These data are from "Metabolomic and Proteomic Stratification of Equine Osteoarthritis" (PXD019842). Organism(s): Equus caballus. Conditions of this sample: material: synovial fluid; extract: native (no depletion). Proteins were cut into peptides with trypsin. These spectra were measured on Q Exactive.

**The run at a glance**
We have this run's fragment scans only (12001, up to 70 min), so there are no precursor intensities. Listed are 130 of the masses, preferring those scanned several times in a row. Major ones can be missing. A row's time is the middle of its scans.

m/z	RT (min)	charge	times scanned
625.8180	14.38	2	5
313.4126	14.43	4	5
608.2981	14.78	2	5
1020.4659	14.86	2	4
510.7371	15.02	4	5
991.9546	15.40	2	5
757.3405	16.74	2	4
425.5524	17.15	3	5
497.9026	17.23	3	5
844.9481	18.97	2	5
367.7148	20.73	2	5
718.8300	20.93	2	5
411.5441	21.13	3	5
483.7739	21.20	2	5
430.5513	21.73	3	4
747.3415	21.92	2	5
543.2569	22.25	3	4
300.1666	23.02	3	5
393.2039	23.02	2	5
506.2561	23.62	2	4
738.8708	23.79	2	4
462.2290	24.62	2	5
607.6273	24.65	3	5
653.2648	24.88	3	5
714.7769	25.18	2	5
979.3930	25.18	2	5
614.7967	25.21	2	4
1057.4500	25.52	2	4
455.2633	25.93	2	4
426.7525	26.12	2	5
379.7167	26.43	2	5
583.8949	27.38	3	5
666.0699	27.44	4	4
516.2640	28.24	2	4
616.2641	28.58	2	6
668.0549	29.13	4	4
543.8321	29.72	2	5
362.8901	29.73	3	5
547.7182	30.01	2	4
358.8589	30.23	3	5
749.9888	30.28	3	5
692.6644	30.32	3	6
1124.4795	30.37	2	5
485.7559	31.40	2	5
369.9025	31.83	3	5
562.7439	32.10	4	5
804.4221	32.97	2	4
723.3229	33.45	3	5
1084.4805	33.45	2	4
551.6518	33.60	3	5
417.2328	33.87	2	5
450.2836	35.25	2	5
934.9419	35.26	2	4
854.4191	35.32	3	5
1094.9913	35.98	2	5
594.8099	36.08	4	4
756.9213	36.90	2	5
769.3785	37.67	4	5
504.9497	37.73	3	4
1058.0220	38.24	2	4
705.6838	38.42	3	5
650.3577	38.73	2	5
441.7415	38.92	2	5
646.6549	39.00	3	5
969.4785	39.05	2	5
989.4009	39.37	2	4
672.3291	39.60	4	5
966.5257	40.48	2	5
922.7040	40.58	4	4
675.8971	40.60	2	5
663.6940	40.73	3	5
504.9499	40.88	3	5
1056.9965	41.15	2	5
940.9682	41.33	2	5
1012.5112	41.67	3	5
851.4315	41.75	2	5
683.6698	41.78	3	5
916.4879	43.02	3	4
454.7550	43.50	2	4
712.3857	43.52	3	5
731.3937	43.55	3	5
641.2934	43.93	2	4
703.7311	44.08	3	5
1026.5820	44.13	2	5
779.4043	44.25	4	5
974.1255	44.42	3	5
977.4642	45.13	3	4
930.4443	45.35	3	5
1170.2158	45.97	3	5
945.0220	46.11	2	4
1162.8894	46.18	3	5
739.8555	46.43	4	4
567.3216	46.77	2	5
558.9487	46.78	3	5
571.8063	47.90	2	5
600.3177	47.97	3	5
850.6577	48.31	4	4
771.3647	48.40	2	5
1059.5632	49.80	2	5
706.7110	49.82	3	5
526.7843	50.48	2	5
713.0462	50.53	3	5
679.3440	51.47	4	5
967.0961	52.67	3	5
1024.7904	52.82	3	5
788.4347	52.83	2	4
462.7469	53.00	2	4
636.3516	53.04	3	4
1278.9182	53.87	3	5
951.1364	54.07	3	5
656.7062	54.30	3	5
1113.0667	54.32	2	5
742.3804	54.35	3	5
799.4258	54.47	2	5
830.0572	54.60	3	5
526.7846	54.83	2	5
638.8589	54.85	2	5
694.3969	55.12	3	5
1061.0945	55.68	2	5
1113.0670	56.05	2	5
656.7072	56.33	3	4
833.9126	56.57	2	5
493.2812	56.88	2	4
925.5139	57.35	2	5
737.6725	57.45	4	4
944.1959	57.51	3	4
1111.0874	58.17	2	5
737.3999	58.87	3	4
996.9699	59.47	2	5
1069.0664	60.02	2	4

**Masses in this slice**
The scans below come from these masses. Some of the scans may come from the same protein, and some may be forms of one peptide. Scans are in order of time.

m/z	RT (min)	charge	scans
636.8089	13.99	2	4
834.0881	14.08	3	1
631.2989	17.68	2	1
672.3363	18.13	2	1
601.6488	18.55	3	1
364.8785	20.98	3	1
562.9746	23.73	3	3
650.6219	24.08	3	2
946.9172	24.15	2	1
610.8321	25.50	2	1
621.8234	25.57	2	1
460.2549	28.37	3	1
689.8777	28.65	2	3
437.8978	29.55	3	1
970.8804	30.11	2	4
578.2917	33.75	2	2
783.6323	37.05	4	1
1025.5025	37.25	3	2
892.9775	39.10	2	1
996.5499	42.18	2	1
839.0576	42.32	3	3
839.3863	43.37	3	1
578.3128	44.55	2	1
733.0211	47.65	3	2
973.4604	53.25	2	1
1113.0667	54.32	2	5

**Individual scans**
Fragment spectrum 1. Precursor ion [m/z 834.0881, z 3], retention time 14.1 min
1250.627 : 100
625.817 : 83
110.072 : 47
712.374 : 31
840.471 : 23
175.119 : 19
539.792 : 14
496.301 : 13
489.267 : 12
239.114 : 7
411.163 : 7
Best candidate: no confident match

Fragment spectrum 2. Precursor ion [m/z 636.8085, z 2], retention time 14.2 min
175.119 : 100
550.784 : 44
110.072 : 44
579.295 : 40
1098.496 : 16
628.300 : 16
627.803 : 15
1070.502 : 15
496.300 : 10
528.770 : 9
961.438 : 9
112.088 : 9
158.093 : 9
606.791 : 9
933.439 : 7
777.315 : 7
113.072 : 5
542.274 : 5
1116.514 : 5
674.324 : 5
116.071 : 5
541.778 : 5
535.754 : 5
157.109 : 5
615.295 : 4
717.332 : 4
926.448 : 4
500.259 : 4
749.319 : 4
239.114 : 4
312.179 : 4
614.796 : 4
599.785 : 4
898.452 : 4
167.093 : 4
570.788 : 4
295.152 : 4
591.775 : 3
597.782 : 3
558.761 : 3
Best candidate: unidentified

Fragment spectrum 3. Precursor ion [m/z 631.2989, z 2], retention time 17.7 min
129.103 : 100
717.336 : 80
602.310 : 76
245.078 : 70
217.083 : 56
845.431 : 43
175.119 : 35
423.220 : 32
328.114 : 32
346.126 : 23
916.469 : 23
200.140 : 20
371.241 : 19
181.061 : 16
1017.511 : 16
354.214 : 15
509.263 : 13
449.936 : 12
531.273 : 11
Best candidate: DETAKDAC[+57.0215]PVR (confidence 99%)
Interpreted peaks:
129.103 : 100 "n/a"
717.336 : 80 "y6"
602.310 : 76 "y5"
245.078 : 70 "b2"
217.083 : 56 "a2"
845.431 : 43 "y7"
175.119 : 35 "y1"
423.220 : 32 "y7^2+"
328.114 : 32 "b3-H2O"
346.126 : 23 "b3"
916.469 : 23 "y8"
200.140 : 20 "int AK"
371.241 : 19 "y3"
181.061 : 16 "n/a"
1017.511 : 16 "y9"
354.214 : 15 "y3-NH3"
509.263 : 13 "y9^2+"
449.936 : 12 "n/a"
531.273 : 11 "y4"

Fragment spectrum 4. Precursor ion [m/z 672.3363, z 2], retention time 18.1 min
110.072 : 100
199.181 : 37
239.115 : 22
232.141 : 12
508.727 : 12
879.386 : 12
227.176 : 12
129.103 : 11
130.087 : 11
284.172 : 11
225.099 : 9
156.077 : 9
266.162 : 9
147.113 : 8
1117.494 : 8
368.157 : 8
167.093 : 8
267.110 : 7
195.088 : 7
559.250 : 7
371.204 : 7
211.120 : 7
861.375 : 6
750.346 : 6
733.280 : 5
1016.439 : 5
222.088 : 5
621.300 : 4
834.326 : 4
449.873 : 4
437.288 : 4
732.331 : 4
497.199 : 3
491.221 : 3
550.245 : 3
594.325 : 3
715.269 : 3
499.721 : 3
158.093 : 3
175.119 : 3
Best candidate: LITHEESYSHK (confidence 99%)
Interpreted peaks:
110.072 : 100 "immonium H"
199.181 : 37 "a2"
239.115 : 22 "int TH"
232.141 : 12 "n/a"
508.727 : 12 "y8^2+"
879.386 : 12 "y7"
227.176 : 12 "b2"
129.103 : 11 "y1-H2O"
130.087 : 11 "y1-NH3"
284.172 : 11 "y2"
225.099 : 9 "int SH"
156.077 : 9 "n/a"
266.162 : 9 "y2-H2O"
147.113 : 8 "y1"
1117.494 : 8 "y9"
368.157 : 8 "int THE"
167.093 : 8 "n/a"
267.110 : 7 "int HE"
195.088 : 7 "n/a"
559.250 : 7 "y9^2+"
371.204 : 7 "y3"
211.120 : 7 "int TH-CO"
861.375 : 6 "y7-H2O"
750.346 : 6 "y6"
733.280 : 5 "n/a"
1016.439 : 5 "y8"
222.088 : 5 "n/a"
621.300 : 4 "y5"
834.326 : 4 "n/a"
449.873 : 4 "n/a"
437.288 : 4 "n/a"
732.331 : 4 "y6-H2O"
497.199 : 3 "int THEE"
491.221 : 3 "n/a"
550.245 : 3 "y9-H2O^2+"
594.325 : 3 "b5"
715.269 : 3 "n/a"
499.721 : 3 "y8-H2O^2+"
158.093 : 3 "n/a"
175.119 : 3 "n/a"

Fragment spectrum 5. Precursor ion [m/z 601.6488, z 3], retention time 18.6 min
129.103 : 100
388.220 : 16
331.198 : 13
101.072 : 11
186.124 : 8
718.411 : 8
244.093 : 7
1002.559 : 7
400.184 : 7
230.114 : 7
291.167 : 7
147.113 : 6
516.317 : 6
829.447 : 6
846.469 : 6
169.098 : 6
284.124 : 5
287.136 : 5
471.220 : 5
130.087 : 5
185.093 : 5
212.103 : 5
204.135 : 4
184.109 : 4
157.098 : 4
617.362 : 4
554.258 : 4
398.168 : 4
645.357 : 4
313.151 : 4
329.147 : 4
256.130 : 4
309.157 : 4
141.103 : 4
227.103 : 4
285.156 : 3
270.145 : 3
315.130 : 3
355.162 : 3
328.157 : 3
Best candidate: no confident match

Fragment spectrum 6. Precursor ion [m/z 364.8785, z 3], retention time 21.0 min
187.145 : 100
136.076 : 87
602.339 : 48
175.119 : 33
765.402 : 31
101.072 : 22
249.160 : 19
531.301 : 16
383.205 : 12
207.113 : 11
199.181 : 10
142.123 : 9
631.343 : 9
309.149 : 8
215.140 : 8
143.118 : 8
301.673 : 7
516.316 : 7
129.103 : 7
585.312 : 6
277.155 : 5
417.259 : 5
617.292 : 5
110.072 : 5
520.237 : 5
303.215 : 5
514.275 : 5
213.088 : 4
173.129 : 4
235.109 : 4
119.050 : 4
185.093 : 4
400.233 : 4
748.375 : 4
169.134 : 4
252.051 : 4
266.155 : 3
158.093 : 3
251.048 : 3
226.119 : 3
Best candidate: TLIYANNKR (confidence 99%)
Interpreted peaks:
187.145 : 100 "a2"
136.076 : 87 "immonium Y"
602.339 : 48 "y5"
175.119 : 33 "y1"
765.402 : 31 "y6"
101.072 : 22 "n/a"
249.160 : 19 "int IY-CO"
531.301 : 16 "y4"
383.205 : 12 "y6^2+"
207.113 : 11 "int YA-CO"
199.181 : 10 "n/a"
142.123 : 9 "n/a"
631.343 : 9 "n/a"
309.149 : 8 "n/a"
215.140 : 8 "b2"
143.118 : 8 "n/a"
301.673 : 7 "y5^2+"
516.316 : 7 "n/a"
129.103 : 7 "n/a"
585.312 : 6 "y5-NH3"
277.155 : 5 "int IY"
417.259 : 5 "y3"
617.292 : 5 "n/a"
110.072 : 5 "n/a"
520.237 : 5 "n/a"
303.215 : 5 "y2"
514.275 : 5 "y4-NH3"
213.088 : 4 "n/a"
173.129 : 4 "n/a"
235.109 : 4 "int YA"
119.050 : 4 "n/a"
185.093 : 4 "n/a"
400.233 : 4 "y3-NH3"
748.375 : 4 "y6-NH3"
169.134 : 4 "n/a"
252.051 : 4 "n/a"
266.155 : 3 "y4^2+"
158.093 : 3 "y1-NH3"
251.048 : 3 "n/a"
226.119 : 3 "n/a"

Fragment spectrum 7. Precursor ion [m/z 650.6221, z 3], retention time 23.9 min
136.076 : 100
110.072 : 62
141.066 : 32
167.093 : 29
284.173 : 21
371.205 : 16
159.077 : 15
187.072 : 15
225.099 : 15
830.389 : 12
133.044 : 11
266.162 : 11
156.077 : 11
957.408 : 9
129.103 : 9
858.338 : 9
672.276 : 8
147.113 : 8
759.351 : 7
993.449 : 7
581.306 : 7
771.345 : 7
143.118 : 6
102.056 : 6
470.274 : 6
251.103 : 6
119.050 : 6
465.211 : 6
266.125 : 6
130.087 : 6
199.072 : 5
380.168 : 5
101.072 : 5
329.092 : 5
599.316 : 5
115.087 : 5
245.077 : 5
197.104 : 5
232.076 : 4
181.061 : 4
Best candidate: ADYEAH[+57.0215]NVYAC[+57.0215]EVSHK (confidence 50%); or ADYE[+57.0215]AHNVYAC[+57.0215]EVSHK (confidence 15%)
The doubt is over which residue is modified.
Interpreted peaks under the best match:
136.076 : 100 "immonium Y"
110.072 : 62 "immonium H"
141.066 : 32 "n/a"
167.093 : 29 "n/a"
284.173 : 21 "y2"
371.205 : 16 "y3"
159.077 : 15 "a2"
187.072 : 15 "b2"
225.099 : 15 "int SH"
830.389 : 12 "y7"
133.044 : 11 "immonium C(cam)"
266.162 : 11 "y2-H2O"
156.077 : 11 "n/a"
957.408 : 9 "b8"
129.103 : 9 "y1-H2O"
858.338 : 9 "b7"
672.276 : 8 "n/a"
147.113 : 8 "y1"
759.351 : 7 "y6"
993.449 : 7 "y8"
581.306 : 7 "y5-H2O"
771.345 : 7 "n/a"
143.118 : 6 "n/a"
102.056 : 6 "immonium E"
470.274 : 6 "y4"
251.103 : 6 "n/a"
119.050 : 6 "n/a"
465.211 : 6 "n/a"
266.125 : 6 "int AH[+57.0215]"
130.087 : 6 "y1-NH3"
199.072 : 5 "n/a"
380.168 : 5 "int AH[+57.0215]N"
101.072 : 5 "n/a"
329.092 : 5 "n/a"
599.316 : 5 "y5"
115.087 : 5 "n/a"
245.077 : 5 "n/a"
197.104 : 5 "int SH-CO"
232.076 : 4 "int AC[+57.0215]"
181.061 : 4 "n/a"

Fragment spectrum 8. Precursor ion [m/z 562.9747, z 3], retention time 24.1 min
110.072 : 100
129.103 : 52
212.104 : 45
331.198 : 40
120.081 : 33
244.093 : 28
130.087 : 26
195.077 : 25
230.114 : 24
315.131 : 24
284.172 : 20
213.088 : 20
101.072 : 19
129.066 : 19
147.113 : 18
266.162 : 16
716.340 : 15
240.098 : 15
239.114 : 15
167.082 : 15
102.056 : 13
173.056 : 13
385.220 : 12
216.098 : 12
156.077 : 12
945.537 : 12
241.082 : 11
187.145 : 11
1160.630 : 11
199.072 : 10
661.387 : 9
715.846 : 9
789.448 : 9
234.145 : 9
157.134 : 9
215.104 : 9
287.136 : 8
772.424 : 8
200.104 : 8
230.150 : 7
Best candidate: VN[+0.9840]GAAISQGVQTTKPSK (confidence 98%)
Interpreted peaks:
110.072 : 100 "n/a"
129.103 : 52 "y1-H2O"
212.104 : 45 "n/a"
331.198 : 40 "y3"
120.081 : 33 "n/a"
244.093 : 28 "int N[+0.9840]GA"
130.087 : 26 "y1-NH3"
195.077 : 25 "n/a"
230.114 : 24 "n/a"
315.131 : 24 "int N[+0.9840]GAA"
284.172 : 20 "n/a"
213.088 : 20 "n/a"
101.072 : 19 "immonium Q"
129.066 : 19 "n/a"
147.113 : 18 "y1"
266.162 : 16 "n/a"
716.340 : 15 "n/a"
240.098 : 15 "n/a"
239.114 : 15 "n/a"
167.082 : 15 "n/a"
102.056 : 13 "n/a"
173.056 : 13 "n/a"
385.220 : 12 "n/a"
216.098 : 12 "n/a"
156.077 : 12 "n/a"
945.537 : 12 "y9"
241.082 : 11 "n/a"
187.145 : 11 "n/a"
1160.630 : 11 "y11"
199.072 : 10 "n/a"
661.387 : 9 "y6"
715.846 : 9 "n/a"
789.448 : 9 "y7"
234.145 : 9 "y2"
157.134 : 9 "n/a"
215.104 : 9 "b2"
287.136 : 8 "n/a"
772.424 : 8 "y7-NH3"
200.104 : 8 "int GAA"
230.150 : 7 "y4^2+"

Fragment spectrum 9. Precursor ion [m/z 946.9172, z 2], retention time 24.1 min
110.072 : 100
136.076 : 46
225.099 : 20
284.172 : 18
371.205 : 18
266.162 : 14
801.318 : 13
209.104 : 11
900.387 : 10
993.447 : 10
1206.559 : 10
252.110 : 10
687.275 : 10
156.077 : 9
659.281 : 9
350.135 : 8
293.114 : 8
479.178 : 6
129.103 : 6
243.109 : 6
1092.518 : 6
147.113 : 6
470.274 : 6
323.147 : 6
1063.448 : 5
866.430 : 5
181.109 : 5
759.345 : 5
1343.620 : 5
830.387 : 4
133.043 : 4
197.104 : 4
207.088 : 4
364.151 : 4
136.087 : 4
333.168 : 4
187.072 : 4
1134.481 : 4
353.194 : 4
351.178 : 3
Best candidate: ADYEAHNVYAC[+57.0215]EVSHK (confidence 99%)
Interpreted peaks:
110.072 : 100 "immonium H"
136.076 : 46 "immonium Y"
225.099 : 20 "int SH"
284.172 : 18 "y2"
371.205 : 18 "y3"
266.162 : 14 "y2-H2O"
801.318 : 13 "b7"
209.104 : 11 "int AH"
900.387 : 10 "b8"
993.447 : 10 "y8"
1206.559 : 10 "y10"
252.110 : 10 "int HN"
687.275 : 10 "b6"
156.077 : 9 "n/a"
659.281 : 9 "a6"
350.135 : 8 "b3"
293.114 : 8 "int YE"
479.178 : 6 "b4"
129.103 : 6 "y1-H2O"
243.109 : 6 "n/a"
1092.518 : 6 "y9"
147.113 : 6 "y1"
470.274 : 6 "y4"
323.147 : 6 "int AHN"
1063.448 : 5 "b9"
866.430 : 5 "n/a"
181.109 : 5 "int AH-CO"
759.345 : 5 "y6"
1343.620 : 5 "y11"
830.387 : 4 "y7"
133.043 : 4 "immonium C(cam)"
197.104 : 4 "int SH-CO"
207.088 : 4 "int SH-H2O"
364.151 : 4 "int YEA"
136.087 : 4 "n/a"
333.168 : 4 "n/a"
187.072 : 4 "b2"
1134.481 : 4 "b10"
353.194 : 4 "y3-H2O"
351.178 : 3 "int HNV"

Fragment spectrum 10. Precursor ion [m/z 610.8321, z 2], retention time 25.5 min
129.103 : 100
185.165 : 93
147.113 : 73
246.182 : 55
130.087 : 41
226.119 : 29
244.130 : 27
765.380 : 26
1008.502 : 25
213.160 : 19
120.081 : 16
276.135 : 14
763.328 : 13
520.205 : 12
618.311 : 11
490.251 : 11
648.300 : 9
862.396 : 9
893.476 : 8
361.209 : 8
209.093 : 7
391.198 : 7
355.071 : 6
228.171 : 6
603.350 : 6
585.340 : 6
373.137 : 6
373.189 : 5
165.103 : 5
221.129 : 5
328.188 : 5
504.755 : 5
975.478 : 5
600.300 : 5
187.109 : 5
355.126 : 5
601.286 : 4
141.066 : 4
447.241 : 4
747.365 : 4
Best candidate: LVDKFQEDVK (confidence 99%)
Interpreted peaks:
129.103 : 100 "y1-H2O"
185.165 : 93 "a2"
147.113 : 73 "y1"
246.182 : 55 "y2"
130.087 : 41 "y1-NH3"
226.119 : 29 "n/a"
244.130 : 27 "int DK"
765.380 : 26 "y6"
1008.502 : 25 "y8"
213.160 : 19 "b2"
120.081 : 16 "immonium F"
276.135 : 14 "int FQ"
763.328 : 13 "n/a"
520.205 : 12 "int FQED"
618.311 : 11 "y5"
490.251 : 11 "y4"
648.300 : 9 "n/a"
862.396 : 9 "n/a"
893.476 : 8 "y7"
361.209 : 8 "y3"
209.093 : 7 "n/a"
391.198 : 7 "int DKF"
355.071 : 6 "n/a"
228.171 : 6 "y2-H2O"
603.350 : 6 "b5"
585.340 : 6 "b5-H2O"
373.137 : 6 "int QED"
373.189 : 5 "n/a"
165.103 : 5 "n/a"
221.129 : 5 "n/a"
328.188 : 5 "b3"
504.755 : 5 "y8^2+"
975.478 : 5 "b8"
600.300 : 5 "y5-H2O"
187.109 : 5 "n/a"
355.126 : 5 "int QED-H2O"
601.286 : 4 "y5-NH3"
141.066 : 4 "n/a"
447.241 : 4 "y7^2+"
747.365 : 4 "y6-H2O"

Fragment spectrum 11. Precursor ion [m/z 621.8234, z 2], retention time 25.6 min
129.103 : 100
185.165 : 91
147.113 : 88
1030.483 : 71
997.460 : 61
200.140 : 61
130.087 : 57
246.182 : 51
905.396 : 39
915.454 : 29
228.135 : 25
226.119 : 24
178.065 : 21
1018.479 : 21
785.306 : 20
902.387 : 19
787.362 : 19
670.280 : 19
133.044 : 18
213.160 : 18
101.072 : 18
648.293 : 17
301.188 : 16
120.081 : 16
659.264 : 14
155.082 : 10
Against scan 10, the neutral mass is about 21.98 Da heavier. The peaks in common include scan 10's b2, y1 and y2. Shifted by that mass: that scan's b8 to 997.460, y6 to 787.362, y7 to 915.454, y8 to 1030.483.
Best candidate: LVDKFQEDVK, carrying a sodium ion in place of a proton (+21.982 Da) at an undetermined site (confidence 90%)
Interpreted peaks:
129.103 : 100 "y1-H2O"
185.165 : 91 "a2"
147.113 : 88 "y1"
1030.483 : 71 "y8"
997.460 : 61 "b8"
200.140 : 61 "n/a"
130.087 : 57 "y1-NH3"
246.182 : 51 "y2"
905.396 : 39 "n/a"
915.454 : 29 "y7"
228.135 : 25 "n/a"
226.119 : 24 "n/a"
178.065 : 21 "n/a"
1018.479 : 21 "n/a"
785.306 : 20 "n/a"
902.387 : 19 "n/a"
787.362 : 19 "y6"
670.280 : 19 "n/a"
133.044 : 18 "n/a"
213.160 : 18 "b2"
101.072 : 18 "immonium Q"
648.293 : 17 "n/a"
301.188 : 16 "n/a"
120.081 : 16 "immonium F"
659.264 : 14 "n/a"
155.082 : 10 "n/a"

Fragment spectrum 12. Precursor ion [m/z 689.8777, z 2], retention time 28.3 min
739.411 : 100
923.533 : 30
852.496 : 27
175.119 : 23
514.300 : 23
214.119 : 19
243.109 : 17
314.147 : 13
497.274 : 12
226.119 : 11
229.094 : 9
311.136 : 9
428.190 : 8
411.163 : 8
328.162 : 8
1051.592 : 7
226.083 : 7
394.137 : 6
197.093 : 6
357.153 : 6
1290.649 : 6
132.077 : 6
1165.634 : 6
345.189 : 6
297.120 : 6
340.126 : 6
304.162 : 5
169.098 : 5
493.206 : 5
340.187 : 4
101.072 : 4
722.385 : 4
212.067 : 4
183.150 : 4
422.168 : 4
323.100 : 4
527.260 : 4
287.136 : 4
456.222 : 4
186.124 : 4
Best candidate: VNNQALPQPIER (confidence 99%)
Interpreted peaks:
739.411 : 100 "y6"
923.533 : 30 "y8"
852.496 : 27 "y7"
175.119 : 23 "y1"
514.300 : 23 "y4"
214.119 : 19 "b2"
243.109 : 17 "int NQ"
314.147 : 13 "int NQA"
497.274 : 12 "y4-NH3"
226.119 : 11 "int PQ"
229.094 : 9 "int NN"
311.136 : 9 "b3-NH3"
428.190 : 8 "int NNQA"
411.163 : 8 "n/a"
328.162 : 8 "b3"
1051.592 : 7 "y9"
226.083 : 7 "n/a"
394.137 : 6 "n/a"
197.093 : 6 "b2-NH3"
357.153 : 6 "int NNQ"
1290.649 : 6 "n/a"
132.077 : 6 "n/a"
1165.634 : 6 "y10"
345.189 : 6 "n/a"
297.120 : 6 "n/a"
340.126 : 6 "n/a"
304.162 : 5 "y2"
169.098 : 5 "n/a"
493.206 : 5 "n/a"
340.187 : 4 "int PIE"
101.072 : 4 "immonium Q"
722.385 : 4 "y6-NH3"
212.067 : 4 "n/a"
183.150 : 4 "n/a"
422.168 : 4 "n/a"
323.100 : 4 "n/a"
527.260 : 4 "b5"
287.136 : 4 "y2-NH3"
456.222 : 4 "b4"
186.124 : 4 "a2"

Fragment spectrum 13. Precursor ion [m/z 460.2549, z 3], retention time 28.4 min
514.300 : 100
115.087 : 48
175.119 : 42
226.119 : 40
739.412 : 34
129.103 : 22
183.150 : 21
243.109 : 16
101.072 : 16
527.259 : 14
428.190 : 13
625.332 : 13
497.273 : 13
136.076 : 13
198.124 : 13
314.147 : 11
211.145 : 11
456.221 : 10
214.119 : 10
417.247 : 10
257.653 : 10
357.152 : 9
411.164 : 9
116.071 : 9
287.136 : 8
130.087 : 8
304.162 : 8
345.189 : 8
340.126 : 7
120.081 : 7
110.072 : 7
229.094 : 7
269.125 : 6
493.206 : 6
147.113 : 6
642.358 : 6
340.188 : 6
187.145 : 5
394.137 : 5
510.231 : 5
The same neutral mass as scan 12, in a different charge state and at about the same time. Recurring here: that scan's b2, b4, b5, y1, y2, y4 and y6.
Best candidate: VNNQALPQPIER (confidence 99%)
Interpreted peaks:
514.300 : 100 "y4"
115.087 : 48 "n/a"
175.119 : 42 "y1"
226.119 : 40 "int PQ"
739.412 : 34 "y6"
129.103 : 22 "n/a"
183.150 : 21 "int LP-CO"
243.109 : 16 "int NQ"
101.072 : 16 "immonium Q"
527.259 : 14 "b5"
428.190 : 13 "int NNQA"
625.332 : 13 "y5-NH3"
497.273 : 13 "y4-NH3"
136.076 : 13 "n/a"
198.124 : 13 "int PQ-CO"
314.147 : 11 "int NQA"
211.145 : 11 "int LP"
456.221 : 10 "b4"
214.119 : 10 "b2"
417.247 : 10 "y3"
257.653 : 10 "y4^2+"
357.152 : 9 "int NNQ"
411.164 : 9 "n/a"
116.071 : 9 "n/a"
287.136 : 8 "y2-NH3"
130.087 : 8 "n/a"
304.162 : 8 "y2"
345.189 : 8 "n/a"
340.126 : 7 "n/a"
120.081 : 7 "n/a"
110.072 : 7 "n/a"
229.094 : 7 "int NN"
269.125 : 6 "n/a"
493.206 : 6 "n/a"
147.113 : 6 "n/a"
642.358 : 6 "y5"
340.188 : 6 "int PIE"
187.145 : 5 "n/a"
394.137 : 5 "n/a"
510.231 : 5 "b5-NH3"

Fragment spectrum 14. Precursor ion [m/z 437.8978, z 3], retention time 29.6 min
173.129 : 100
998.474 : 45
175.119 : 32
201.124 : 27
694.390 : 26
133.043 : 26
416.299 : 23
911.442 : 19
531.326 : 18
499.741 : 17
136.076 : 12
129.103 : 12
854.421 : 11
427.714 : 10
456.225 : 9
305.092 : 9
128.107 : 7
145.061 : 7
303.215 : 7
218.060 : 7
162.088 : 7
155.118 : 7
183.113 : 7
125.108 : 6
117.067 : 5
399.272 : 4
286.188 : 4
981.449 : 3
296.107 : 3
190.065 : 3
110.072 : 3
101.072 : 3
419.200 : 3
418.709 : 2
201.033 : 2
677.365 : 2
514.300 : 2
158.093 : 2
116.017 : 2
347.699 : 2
Best candidate: LSISGC[+57.0215]YDLKR (confidence 99%)
Interpreted peaks:
173.129 : 100 "a2"
998.474 : 45 "y8"
175.119 : 32 "y1"
201.124 : 27 "b2"
694.390 : 26 "y5"
133.043 : 26 "immonium C(cam)"
416.299 : 23 "y3"
911.442 : 19 "y7"
531.326 : 18 "y4"
499.741 : 17 "y8^2+"
136.076 : 12 "immonium Y"
129.103 : 12 "n/a"
854.421 : 11 "y6"
427.714 : 10 "y6^2+"
456.225 : 9 "y7^2+"
305.092 : 9 "int SGC[+57.0215]"
128.107 : 7 "n/a"
145.061 : 7 "int SG"
303.215 : 7 "y2"
218.060 : 7 "int GC[+57.0215]"
162.088 : 7 "n/a"
155.118 : 7 "n/a"
183.113 : 7 "b2-H2O"
125.108 : 6 "n/a"
117.067 : 5 "int SG-CO"
399.272 : 4 "y3-NH3"
286.188 : 4 "y2-NH3"
981.449 : 3 "y8-NH3"
296.107 : 3 "n/a"
190.065 : 3 "int GC[+57.0215]-CO"
110.072 : 3 "n/a"
101.072 : 3 "n/a"
419.200 : 3 "y6-NH3^2+"
418.709 : 2 "y6-H2O^2+"
201.033 : 2 "n/a"
677.365 : 2 "y5-NH3"
514.300 : 2 "y4-NH3"
158.093 : 2 "y1-NH3"
116.017 : 2 "n/a"
347.699 : 2 "y5^2+"

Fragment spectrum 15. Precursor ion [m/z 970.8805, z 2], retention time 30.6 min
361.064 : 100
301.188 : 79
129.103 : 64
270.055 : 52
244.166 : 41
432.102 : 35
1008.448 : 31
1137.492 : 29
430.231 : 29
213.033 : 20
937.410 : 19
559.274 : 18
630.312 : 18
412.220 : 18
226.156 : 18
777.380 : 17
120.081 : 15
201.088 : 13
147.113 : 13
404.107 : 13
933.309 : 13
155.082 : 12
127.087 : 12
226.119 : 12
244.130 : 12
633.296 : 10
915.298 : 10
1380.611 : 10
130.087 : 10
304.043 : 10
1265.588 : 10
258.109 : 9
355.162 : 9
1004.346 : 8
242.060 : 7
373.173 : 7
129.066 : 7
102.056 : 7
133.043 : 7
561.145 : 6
Best candidate: none found

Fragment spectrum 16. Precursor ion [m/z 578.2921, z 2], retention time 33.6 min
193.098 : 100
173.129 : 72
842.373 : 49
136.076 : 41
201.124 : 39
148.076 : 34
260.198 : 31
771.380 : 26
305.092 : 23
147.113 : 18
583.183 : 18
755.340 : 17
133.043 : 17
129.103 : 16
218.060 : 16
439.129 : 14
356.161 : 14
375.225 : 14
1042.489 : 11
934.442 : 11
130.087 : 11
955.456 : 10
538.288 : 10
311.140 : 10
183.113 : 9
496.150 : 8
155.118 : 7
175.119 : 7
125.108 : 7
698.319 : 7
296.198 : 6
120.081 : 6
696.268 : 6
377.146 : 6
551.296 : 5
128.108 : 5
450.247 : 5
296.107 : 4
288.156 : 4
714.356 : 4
Against scan 14, this peptide measures about 156.10 Da lighter. The peaks in common include scan 14's b2. Moved by the same mass: scan 14's y2 to 147.113 (y1 here), y3 to 260.198 (y2 here), y4 to 375.225 (y3 here), y5 to 538.288 (y4 here), y6 to 698.319 (y5 here).
Best candidate: LSISGC[+57.0215]YDLK (confidence 99%)
Interpreted peaks:
193.098 : 100 "n/a"
173.129 : 72 "a2"
842.373 : 49 "y7"
136.076 : 41 "immonium Y"
201.124 : 39 "b2"
148.076 : 34 "n/a"
260.198 : 31 "y2"
771.380 : 26 "n/a"
305.092 : 23 "int SGC[+57.0215]"
147.113 : 18 "y1"
583.183 : 18 "n/a"
755.340 : 17 "y6"
133.043 : 17 "immonium C(cam)"
129.103 : 16 "y1-H2O"
218.060 : 16 "int GC[+57.0215]"
439.129 : 14 "int C[+57.0215]YD"
356.161 : 14 "n/a"
375.225 : 14 "y3"
1042.489 : 11 "y9"
934.442 : 11 "n/a"
130.087 : 11 "y1-NH3"
955.456 : 10 "y8"
538.288 : 10 "y4"
311.140 : 10 "n/a"
183.113 : 9 "b2-H2O"
496.150 : 8 "int GC[+57.0215]YD"
155.118 : 7 "n/a"
175.119 : 7 "n/a"
125.108 : 7 "n/a"
698.319 : 7 "y5"
296.198 : 6 "b3-H2O"
120.081 : 6 "n/a"
696.268 : 6 "n/a"
377.146 : 6 "n/a"
551.296 : 5 "n/a"
128.108 : 5 "n/a"
450.247 : 5 "n/a"
296.107 : 4 "n/a"
288.156 : 4 "int SIS"
714.356 : 4 "n/a"

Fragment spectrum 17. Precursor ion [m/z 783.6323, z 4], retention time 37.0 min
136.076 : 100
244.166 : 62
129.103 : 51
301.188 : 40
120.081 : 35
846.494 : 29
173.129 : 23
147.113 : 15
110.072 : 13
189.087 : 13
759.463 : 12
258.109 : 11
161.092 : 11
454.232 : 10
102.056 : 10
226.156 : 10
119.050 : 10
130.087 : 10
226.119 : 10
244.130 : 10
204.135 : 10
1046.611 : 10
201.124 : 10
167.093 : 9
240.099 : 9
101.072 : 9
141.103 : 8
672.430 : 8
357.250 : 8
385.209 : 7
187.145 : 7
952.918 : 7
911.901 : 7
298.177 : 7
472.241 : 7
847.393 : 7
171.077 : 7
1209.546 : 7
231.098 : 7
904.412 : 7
Best candidate: TSSFH[+57.0215]SSLTEQDSKDNTYSLSSTLTLPK (confidence 15%); or TSSFHSSLTEQDSK[+57.0215]DNTYSLSSTLTLPK (confidence 10%); or TSSFHSSLTE[+57.0215]QDSKDNTYSLSSTLTLPK (confidence 5%)
The doubt is over which residue is modified.
Interpreted peaks under the best match:
136.076 : 100 "immonium Y"
244.166 : 62 "y2"
129.103 : 51 "y1-H2O"
301.188 : 40 "n/a"
120.081 : 35 "immonium F"
846.494 : 29 "y8"
173.129 : 23 "int SL-CO"
147.113 : 15 "y1"
110.072 : 13 "immonium H"
189.087 : 13 "b2"
759.463 : 12 "y7"
258.109 : 11 "b3-H2O"
161.092 : 11 "a2"
454.232 : 10 "n/a"
102.056 : 10 "immonium E"
226.156 : 10 "y2-H2O"
119.050 : 10 "n/a"
130.087 : 10 "y1-NH3"
226.119 : 10 "n/a"
244.130 : 10 "int KD"
204.135 : 10 "n/a"
1046.611 : 10 "y10"
201.124 : 10 "int SL"
167.093 : 9 "n/a"
240.099 : 9 "n/a"
101.072 : 9 "immonium Q"
141.103 : 8 "n/a"
672.430 : 8 "y6"
357.250 : 8 "y3"
385.209 : 7 "n/a"
187.145 : 7 "n/a"
952.918 : 7 "b17-H2O^2+"
911.901 : 7 "n/a"
298.177 : 7 "n/a"
472.241 : 7 "int LTEQ"
847.393 : 7 "n/a"
171.077 : 7 "b2-H2O"
1209.546 : 7 "n/a"
231.098 : 7 "int TE"
904.412 : 7 "b8"

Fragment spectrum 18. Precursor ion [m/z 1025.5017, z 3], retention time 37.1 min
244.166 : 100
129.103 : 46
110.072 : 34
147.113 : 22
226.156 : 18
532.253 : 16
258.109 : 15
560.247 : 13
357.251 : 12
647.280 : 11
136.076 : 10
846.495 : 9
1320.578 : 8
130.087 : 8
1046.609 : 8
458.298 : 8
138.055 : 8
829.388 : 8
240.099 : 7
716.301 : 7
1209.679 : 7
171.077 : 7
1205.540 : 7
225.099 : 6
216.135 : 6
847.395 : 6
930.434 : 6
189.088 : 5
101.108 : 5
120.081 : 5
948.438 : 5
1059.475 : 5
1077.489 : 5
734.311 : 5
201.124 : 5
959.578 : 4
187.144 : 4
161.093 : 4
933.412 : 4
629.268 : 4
Best candidate: TSSFHSSLTEQDSKDNTYSLSSTLTLPK (confidence 99%)
Interpreted peaks:
244.166 : 100 "y2"
129.103 : 46 "y1-H2O"
110.072 : 34 "immonium H"
147.113 : 22 "y1"
226.156 : 18 "y2-H2O"
532.253 : 16 "a5"
258.109 : 15 "b3-H2O"
560.247 : 13 "b5"
357.251 : 12 "y3"
647.280 : 11 "b6"
136.076 : 10 "immonium Y"
846.495 : 9 "y8"
1320.578 : 8 "b12"
130.087 : 8 "y1-NH3"
1046.609 : 8 "y10"
458.298 : 8 "y4"
138.055 : 8 "n/a"
829.388 : 8 "b8-H2O"
240.099 : 7 "n/a"
716.301 : 7 "b7-H2O"
1209.679 : 7 "y11"
171.077 : 7 "b2-H2O"
1205.540 : 7 "b11"
225.099 : 6 "int HS"
216.135 : 6 "int SK"
847.395 : 6 "b8"
930.434 : 6 "b9-H2O"
189.088 : 5 "b2"
101.108 : 5 "immonium K"
120.081 : 5 "immonium F"
948.438 : 5 "b9"
1059.475 : 5 "b10-H2O"
1077.489 : 5 "b10"
734.311 : 5 "b7"
201.124 : 5 "int SL"
959.578 : 4 "y9"
187.144 : 4 "n/a"
161.093 : 4 "a2"
933.412 : 4 "b17^2+"
629.268 : 4 "b6-H2O"

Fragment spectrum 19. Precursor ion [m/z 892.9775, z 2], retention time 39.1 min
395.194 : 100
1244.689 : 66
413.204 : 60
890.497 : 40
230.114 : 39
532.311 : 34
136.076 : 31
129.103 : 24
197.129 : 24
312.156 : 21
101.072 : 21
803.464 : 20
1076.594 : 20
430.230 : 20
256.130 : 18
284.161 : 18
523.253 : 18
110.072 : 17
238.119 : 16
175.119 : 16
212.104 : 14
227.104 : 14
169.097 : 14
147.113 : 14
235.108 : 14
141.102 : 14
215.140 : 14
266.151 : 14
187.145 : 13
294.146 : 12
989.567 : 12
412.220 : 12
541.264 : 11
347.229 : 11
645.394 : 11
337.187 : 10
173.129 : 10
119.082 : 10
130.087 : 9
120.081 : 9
Best candidate: no confident match

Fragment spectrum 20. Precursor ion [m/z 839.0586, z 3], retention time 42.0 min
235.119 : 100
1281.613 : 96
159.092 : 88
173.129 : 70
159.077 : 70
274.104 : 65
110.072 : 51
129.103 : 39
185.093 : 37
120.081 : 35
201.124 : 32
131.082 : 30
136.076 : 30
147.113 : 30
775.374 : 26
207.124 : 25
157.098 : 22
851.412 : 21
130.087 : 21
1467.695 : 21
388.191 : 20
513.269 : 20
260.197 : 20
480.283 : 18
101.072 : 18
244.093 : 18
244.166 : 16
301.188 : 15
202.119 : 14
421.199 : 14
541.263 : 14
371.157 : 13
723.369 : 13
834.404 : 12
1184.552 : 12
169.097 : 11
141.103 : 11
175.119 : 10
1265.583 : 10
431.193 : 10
Best candidate: TGDPSGEGLPHWPAFDQNEGYLK (confidence 99%)
Interpreted peaks:
235.119 : 100 "int PH"
1281.613 : 96 "y11"
159.092 : 88 "immonium W"
173.129 : 70 "n/a"
159.077 : 70 "b2"
274.104 : 65 "b3"
110.072 : 51 "immonium H"
129.103 : 39 "y1-H2O"
185.093 : 37 "int PS"
120.081 : 35 "immonium F"
201.124 : 32 "n/a"
131.082 : 30 "a2"
136.076 : 30 "immonium Y"
147.113 : 30 "y1"
775.374 : 26 "n/a"
207.124 : 25 "int PH-CO"
157.098 : 22 "int PS-CO"
851.412 : 21 "n/a"
130.087 : 21 "y1-NH3"
1467.695 : 21 "y12"
388.191 : 20 "n/a"
513.269 : 20 "n/a"
260.197 : 20 "y2"
480.283 : 18 "y4"
101.072 : 18 "immonium Q"
244.093 : 18 "int DQ"
244.166 : 16 "n/a"
301.188 : 15 "n/a"
202.119 : 14 "n/a"
421.199 : 14 "int PHW"
541.263 : 14 "int PSGEGL"
371.157 : 13 "b4"
723.369 : 13 "y6"
834.404 : 12 "y7-NH3"
1184.552 : 12 "y10"
169.097 : 11 "int PA"
141.103 : 11 "int PA-CO"
175.119 : 10 "n/a"
1265.583 : 10 "n/a"
431.193 : 10 "int PAFD"

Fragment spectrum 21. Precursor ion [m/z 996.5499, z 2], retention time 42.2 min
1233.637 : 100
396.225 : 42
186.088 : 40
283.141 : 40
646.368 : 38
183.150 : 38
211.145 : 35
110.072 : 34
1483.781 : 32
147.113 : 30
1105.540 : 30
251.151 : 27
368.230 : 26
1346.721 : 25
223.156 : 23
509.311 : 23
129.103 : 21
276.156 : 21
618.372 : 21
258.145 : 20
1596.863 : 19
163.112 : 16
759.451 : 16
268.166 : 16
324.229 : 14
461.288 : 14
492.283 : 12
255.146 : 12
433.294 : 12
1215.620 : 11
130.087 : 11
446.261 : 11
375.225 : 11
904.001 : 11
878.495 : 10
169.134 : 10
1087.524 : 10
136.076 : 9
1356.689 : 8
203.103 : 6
Best candidate: ANPILHIPEELTPVAVEK and a sodium ion in place of a proton (+21.982 Da), position not fixed by the fragments (confidence 90%)
Interpreted peaks:
1233.637 : 100 "y11"
396.225 : 42 "b4"
186.088 : 40 "b2"
283.141 : 40 "b3"
646.368 : 38 "b6"
183.150 : 38 "int PI-CO"
211.145 : 35 "int PI"
110.072 : 34 "immonium H"
1483.781 : 32 "y13"
147.113 : 30 "y1"
1105.540 : 30 "n/a"
251.151 : 27 "int LH"
368.230 : 26 "a4"
1346.721 : 25 "y12"
223.156 : 23 "int LH-CO"
509.311 : 23 "b5"
129.103 : 21 "y1-H2O"
276.156 : 21 "y2"
618.372 : 21 "a6"
258.145 : 20 "y2-H2O"
1596.863 : 19 "y14"
163.112 : 16 "n/a"
759.451 : 16 "b7"
268.166 : 16 "int PVA"
324.229 : 14 "int PIL"
461.288 : 14 "int PILH"
492.283 : 12 "b5-NH3"
255.146 : 12 "a3"
433.294 : 12 "n/a"
1215.620 : 11 "y11-H2O"
130.087 : 11 "y1-NH3"
446.261 : 11 "y4"
375.225 : 11 "y3"
904.001 : 11 "y16^2+"
878.495 : 10 "n/a"
169.134 : 10 "n/a"
1087.524 : 10 "n/a"
136.076 : 9 "n/a"
1356.689 : 8 "n/a"
203.103 : 6 "n/a"

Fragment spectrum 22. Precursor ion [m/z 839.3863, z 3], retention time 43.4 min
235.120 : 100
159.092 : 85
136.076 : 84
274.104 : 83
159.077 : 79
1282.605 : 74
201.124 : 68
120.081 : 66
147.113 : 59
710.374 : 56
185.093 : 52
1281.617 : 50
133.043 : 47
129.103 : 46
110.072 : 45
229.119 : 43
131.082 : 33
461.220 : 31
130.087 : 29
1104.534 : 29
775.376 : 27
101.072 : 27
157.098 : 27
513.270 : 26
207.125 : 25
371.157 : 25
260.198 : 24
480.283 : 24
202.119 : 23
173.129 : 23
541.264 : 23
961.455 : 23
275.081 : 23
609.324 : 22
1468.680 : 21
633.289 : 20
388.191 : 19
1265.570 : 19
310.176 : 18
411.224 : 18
Relative to scan 20, this peptide measures about 0.98 Da heavier. Recurring here: scan 20's b2, b3, b4, y1, y2 and y4. Shifted by that mass: that scan's y11 to 1282.605, y12 to 1468.680.
Best candidate: TGDPSGEGLPHWPAFDQN[+0.9840]EGYLK (confidence 70%); or TGDPSGEGLPHWPAFDQ[+0.9840]NEGYLK (confidence 20%)
The doubt is over which residue is modified.
Interpreted peaks under the best match:
235.120 : 100 "int PH"
159.092 : 85 "immonium W"
136.076 : 84 "immonium Y"
274.104 : 83 "b3"
159.077 : 79 "b2"
1282.605 : 74 "y11"
201.124 : 68 "n/a"
120.081 : 66 "immonium F"
147.113 : 59 "y1"
710.374 : 56 "n/a"
185.093 : 52 "int PS"
1281.617 : 50 "n/a"
133.043 : 47 "n/a"
129.103 : 46 "y1-H2O"
110.072 : 45 "immonium H"
229.119 : 43 "n/a"
131.082 : 33 "a2"
461.220 : 31 "n/a"
130.087 : 29 "y1-NH3"
1104.534 : 29 "n/a"
775.376 : 27 "n/a"
101.072 : 27 "immonium Q"
157.098 : 27 "int PS-CO"
513.270 : 26 "n/a"
207.125 : 25 "int PH-CO"
371.157 : 25 "b4"
260.198 : 24 "y2"
480.283 : 24 "y4"
202.119 : 23 "n/a"
173.129 : 23 "n/a"
541.264 : 23 "int PSGEGL"
961.455 : 23 "n/a"
275.081 : 23 "n/a"
609.324 : 22 "y5"
1468.680 : 21 "y12"
633.289 : 20 "y11-NH3^2+"
388.191 : 19 "n/a"
1265.570 : 19 "y11-NH3"
310.176 : 18 "n/a"
411.224 : 18 "n/a"

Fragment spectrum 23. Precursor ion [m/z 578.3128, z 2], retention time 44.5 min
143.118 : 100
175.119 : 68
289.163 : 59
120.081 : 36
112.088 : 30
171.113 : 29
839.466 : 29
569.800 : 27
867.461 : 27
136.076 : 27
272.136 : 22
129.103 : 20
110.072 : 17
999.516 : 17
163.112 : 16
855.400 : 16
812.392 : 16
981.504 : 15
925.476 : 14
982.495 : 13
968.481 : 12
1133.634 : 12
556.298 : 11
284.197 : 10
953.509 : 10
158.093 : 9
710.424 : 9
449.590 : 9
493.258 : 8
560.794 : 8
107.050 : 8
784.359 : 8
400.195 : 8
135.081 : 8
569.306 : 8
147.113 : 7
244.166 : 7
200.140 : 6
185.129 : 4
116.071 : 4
Best candidate: GILATFLENR with a sodium ion in place of a proton (+21.982 Da); the site is not settled (confidence 25%)
Interpreted peaks:
143.118 : 100 "a2"
175.119 : 68 "y1"
289.163 : 59 "y2"
120.081 : 36 "immonium F"
112.088 : 30 "immonium R-NH3"
171.113 : 29 "b2"
839.466 : 29 "a8"
569.800 : 27 "prec-NH3^2+"
867.461 : 27 "b8"
136.076 : 27 "n/a"
272.136 : 22 "y2-NH3"
129.103 : 20 "n/a"
110.072 : 17 "n/a"
999.516 : 17 "n/a"
163.112 : 16 "n/a"
855.400 : 16 "y7-NH3"
812.392 : 16 "n/a"
981.504 : 15 "b9"
925.476 : 14 "n/a"
982.495 : 13 "n/a"
968.481 : 12 "y8-NH3"
1133.634 : 12 "n/a"
556.298 : 11 "n/a"
284.197 : 10 "b3"
953.509 : 10 "a9"
158.093 : 9 "y1-NH3"
710.424 : 9 "n/a"
449.590 : 9 "n/a"
493.258 : 8 "y8^2+"
560.794 : 8 "n/a"
107.050 : 8 "n/a"
784.359 : 8 "y6-NH3"
400.195 : 8 "n/a"
135.081 : 8 "n/a"
569.306 : 8 "prec-H2O^2+"
147.113 : 7 "n/a"
244.166 : 7 "n/a"
200.140 : 6 "n/a"
185.129 : 4 "int LA"
116.071 : 4 "n/a"

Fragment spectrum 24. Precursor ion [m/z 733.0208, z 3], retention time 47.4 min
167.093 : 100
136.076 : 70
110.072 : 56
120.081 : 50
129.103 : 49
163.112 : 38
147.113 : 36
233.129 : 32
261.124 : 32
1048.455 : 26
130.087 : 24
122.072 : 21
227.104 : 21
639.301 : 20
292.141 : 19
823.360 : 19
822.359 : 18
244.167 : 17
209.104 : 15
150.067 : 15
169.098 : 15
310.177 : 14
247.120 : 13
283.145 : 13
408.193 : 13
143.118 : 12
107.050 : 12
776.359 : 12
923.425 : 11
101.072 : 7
Best candidate: no reliable match

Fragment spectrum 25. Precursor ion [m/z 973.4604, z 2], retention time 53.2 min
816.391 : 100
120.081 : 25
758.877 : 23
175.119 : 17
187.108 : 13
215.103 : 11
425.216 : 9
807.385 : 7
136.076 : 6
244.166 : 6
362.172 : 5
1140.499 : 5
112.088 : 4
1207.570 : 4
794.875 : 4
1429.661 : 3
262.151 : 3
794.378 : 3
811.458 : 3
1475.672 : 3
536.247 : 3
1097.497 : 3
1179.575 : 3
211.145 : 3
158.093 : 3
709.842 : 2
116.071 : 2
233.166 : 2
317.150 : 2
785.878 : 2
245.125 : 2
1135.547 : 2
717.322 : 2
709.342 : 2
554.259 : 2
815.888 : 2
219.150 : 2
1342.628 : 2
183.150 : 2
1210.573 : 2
Best candidate: not identified

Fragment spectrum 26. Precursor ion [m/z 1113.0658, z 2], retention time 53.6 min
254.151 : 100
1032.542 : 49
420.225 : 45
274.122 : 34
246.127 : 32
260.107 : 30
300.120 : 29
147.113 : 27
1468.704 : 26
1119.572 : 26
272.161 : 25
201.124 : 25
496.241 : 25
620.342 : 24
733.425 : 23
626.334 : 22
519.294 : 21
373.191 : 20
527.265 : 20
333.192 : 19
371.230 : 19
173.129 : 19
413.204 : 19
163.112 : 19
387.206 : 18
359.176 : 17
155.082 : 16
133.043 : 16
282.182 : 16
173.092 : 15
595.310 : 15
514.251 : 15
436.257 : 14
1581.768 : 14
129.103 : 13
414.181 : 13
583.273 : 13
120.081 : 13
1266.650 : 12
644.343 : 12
Best candidate: ATVVC[+57.0215]LISDFSPSDLTVSWK (confidence 99%)
Interpreted peaks:
254.151 : 100 "b3-H2O"
1032.542 : 49 "y9"
420.225 : 45 "y3"
274.122 : 34 "int C[+57.0215]L"
246.127 : 32 "int C[+57.0215]L-CO"
260.107 : 30 "int VC[+57.0215]"
300.120 : 29 "int PSD"
147.113 : 27 "y1"
1468.704 : 26 "y13"
1119.572 : 26 "y10"
272.161 : 25 "b3"
201.124 : 25 "int TV"
496.241 : 25 "n/a"
620.342 : 24 "y5"
733.425 : 23 "y6"
626.334 : 22 "b6-H2O"
519.294 : 21 "y4"
373.191 : 20 "int VC[+57.0215]L"
527.265 : 20 "n/a"
333.192 : 19 "y2"
371.230 : 19 "b4"
173.129 : 19 "int TV-CO"
413.204 : 19 "int PSDL"
163.112 : 19 "n/a"
387.206 : 18 "int C[+57.0215]LI"
359.176 : 17 "int VVC[+57.0215]"
155.082 : 16 "b2-H2O"
133.043 : 16 "immonium C(cam)"
282.182 : 16 "n/a"
173.092 : 15 "b2"
595.310 : 15 "n/a"
514.251 : 15 "int PSDLT"
436.257 : 14 "n/a"
1581.768 : 14 "n/a"
129.103 : 13 "y1-H2O"
414.181 : 13 "n/a"
583.273 : 13 "n/a"
120.081 : 13 "immonium F"
1266.650 : 12 "y11"
644.343 : 12 "b6"

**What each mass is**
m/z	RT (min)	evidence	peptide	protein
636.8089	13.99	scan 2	not assigned	-
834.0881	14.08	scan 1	not assigned	-
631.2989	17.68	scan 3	DETAKDAC[+57.0215]PVR	FAM185A
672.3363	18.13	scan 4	LITHEESYSHK	CFH
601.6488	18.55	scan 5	not assigned	-
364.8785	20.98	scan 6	TLIYANNKR	a variant or close relative of IGL
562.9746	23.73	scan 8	VN[+0.9840]GAAISQGVQTTKPSK	a variant or close relative of IGL
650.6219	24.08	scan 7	ADYEAH[+57.0215]NVYAC[+57.0215]EVSHK (uncertain)	Ig-like domain-containing protein (A0A3Q2LJM7), if the peptide is right
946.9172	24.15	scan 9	ADYEAHNVYAC[+57.0215]EVSHK	Ig-like domain-containing protein (A0A3Q2LJM7)
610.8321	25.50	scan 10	LVDKFQEDVK	SERPINA1
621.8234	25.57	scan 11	LVDKFQEDVK, carrying a sodium ion in place of a proton (+21.982 Da) at an undetermined site	SERPINA1
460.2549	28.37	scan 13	VNNQALPQPIER	IGHM
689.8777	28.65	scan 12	VNNQALPQPIER	IGHM
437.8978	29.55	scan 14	LSISGC[+57.0215]YDLKR	SERPINA1
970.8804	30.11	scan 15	not assigned	-
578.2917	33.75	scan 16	LSISGC[+57.0215]YDLK	SERPINA1
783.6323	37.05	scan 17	TSSFH[+57.0215]SSLTEQDSKDNTYSLSSTLTLPK (only a guess)	Ig-like domain-containing protein (A0A3Q2LJM7), if the peptide is right
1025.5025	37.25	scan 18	TSSFHSSLTEQDSKDNTYSLSSTLTLPK	Ig-like domain-containing protein (A0A3Q2LJM7)
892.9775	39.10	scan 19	not assigned	-
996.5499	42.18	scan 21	ANPILHIPEELTPVAVEK plus a sodium ion in place of a proton (+21.982 Da), site not determined	Carboxylic ester hydrolase (A0A9L0SFT5)
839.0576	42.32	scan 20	TGDPSGEGLPHWPAFDQNEGYLK	Carboxylic ester hydrolase (A0A9L0SFT5)
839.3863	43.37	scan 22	TGDPSGEGLPHWPAFDQN[+0.9840]EGYLK (site uncertain)	Carboxylic ester hydrolase (A0A9L0SFT5)
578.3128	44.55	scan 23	GILATFLENR with a sodium ion in place of a proton (+21.982 Da) (unlocalised) (only a guess)	SERPINA1, if the peptide is right
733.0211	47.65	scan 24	not assigned	-
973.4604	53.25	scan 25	not assigned	-
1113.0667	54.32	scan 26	ATVVC[+57.0215]LISDFSPSDLTVSWK	IGL

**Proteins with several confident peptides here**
- Scans 6, 8 and 26: 3 peptides of Immmunoglobulin lambda light chain variable region (IGL, A0A0A1E981) or of its close relatives.
- Scans 9 and 18: 2 peptides of Ig-like domain-containing protein (A0A3Q2LJM7). These scans cover residues 86-129 of its 144 residues. Scans 7 and 17 may belong here too.
- Scans 10, 11, 14 and 16: 3 peptides of Serpin family A member 1 (SERPINA1, A0A5F5PRE7). These scans cover residues 153-162 and 318-328 of its 462 residues. Scan 23 may belong here too.
- Scans 20, 21 and 22: 2 peptides of Carboxylic ester hydrolase (LOC100050685, A0A9L0SFT5). These scans cover residues 371-388 and 492-514 of its 550 residues.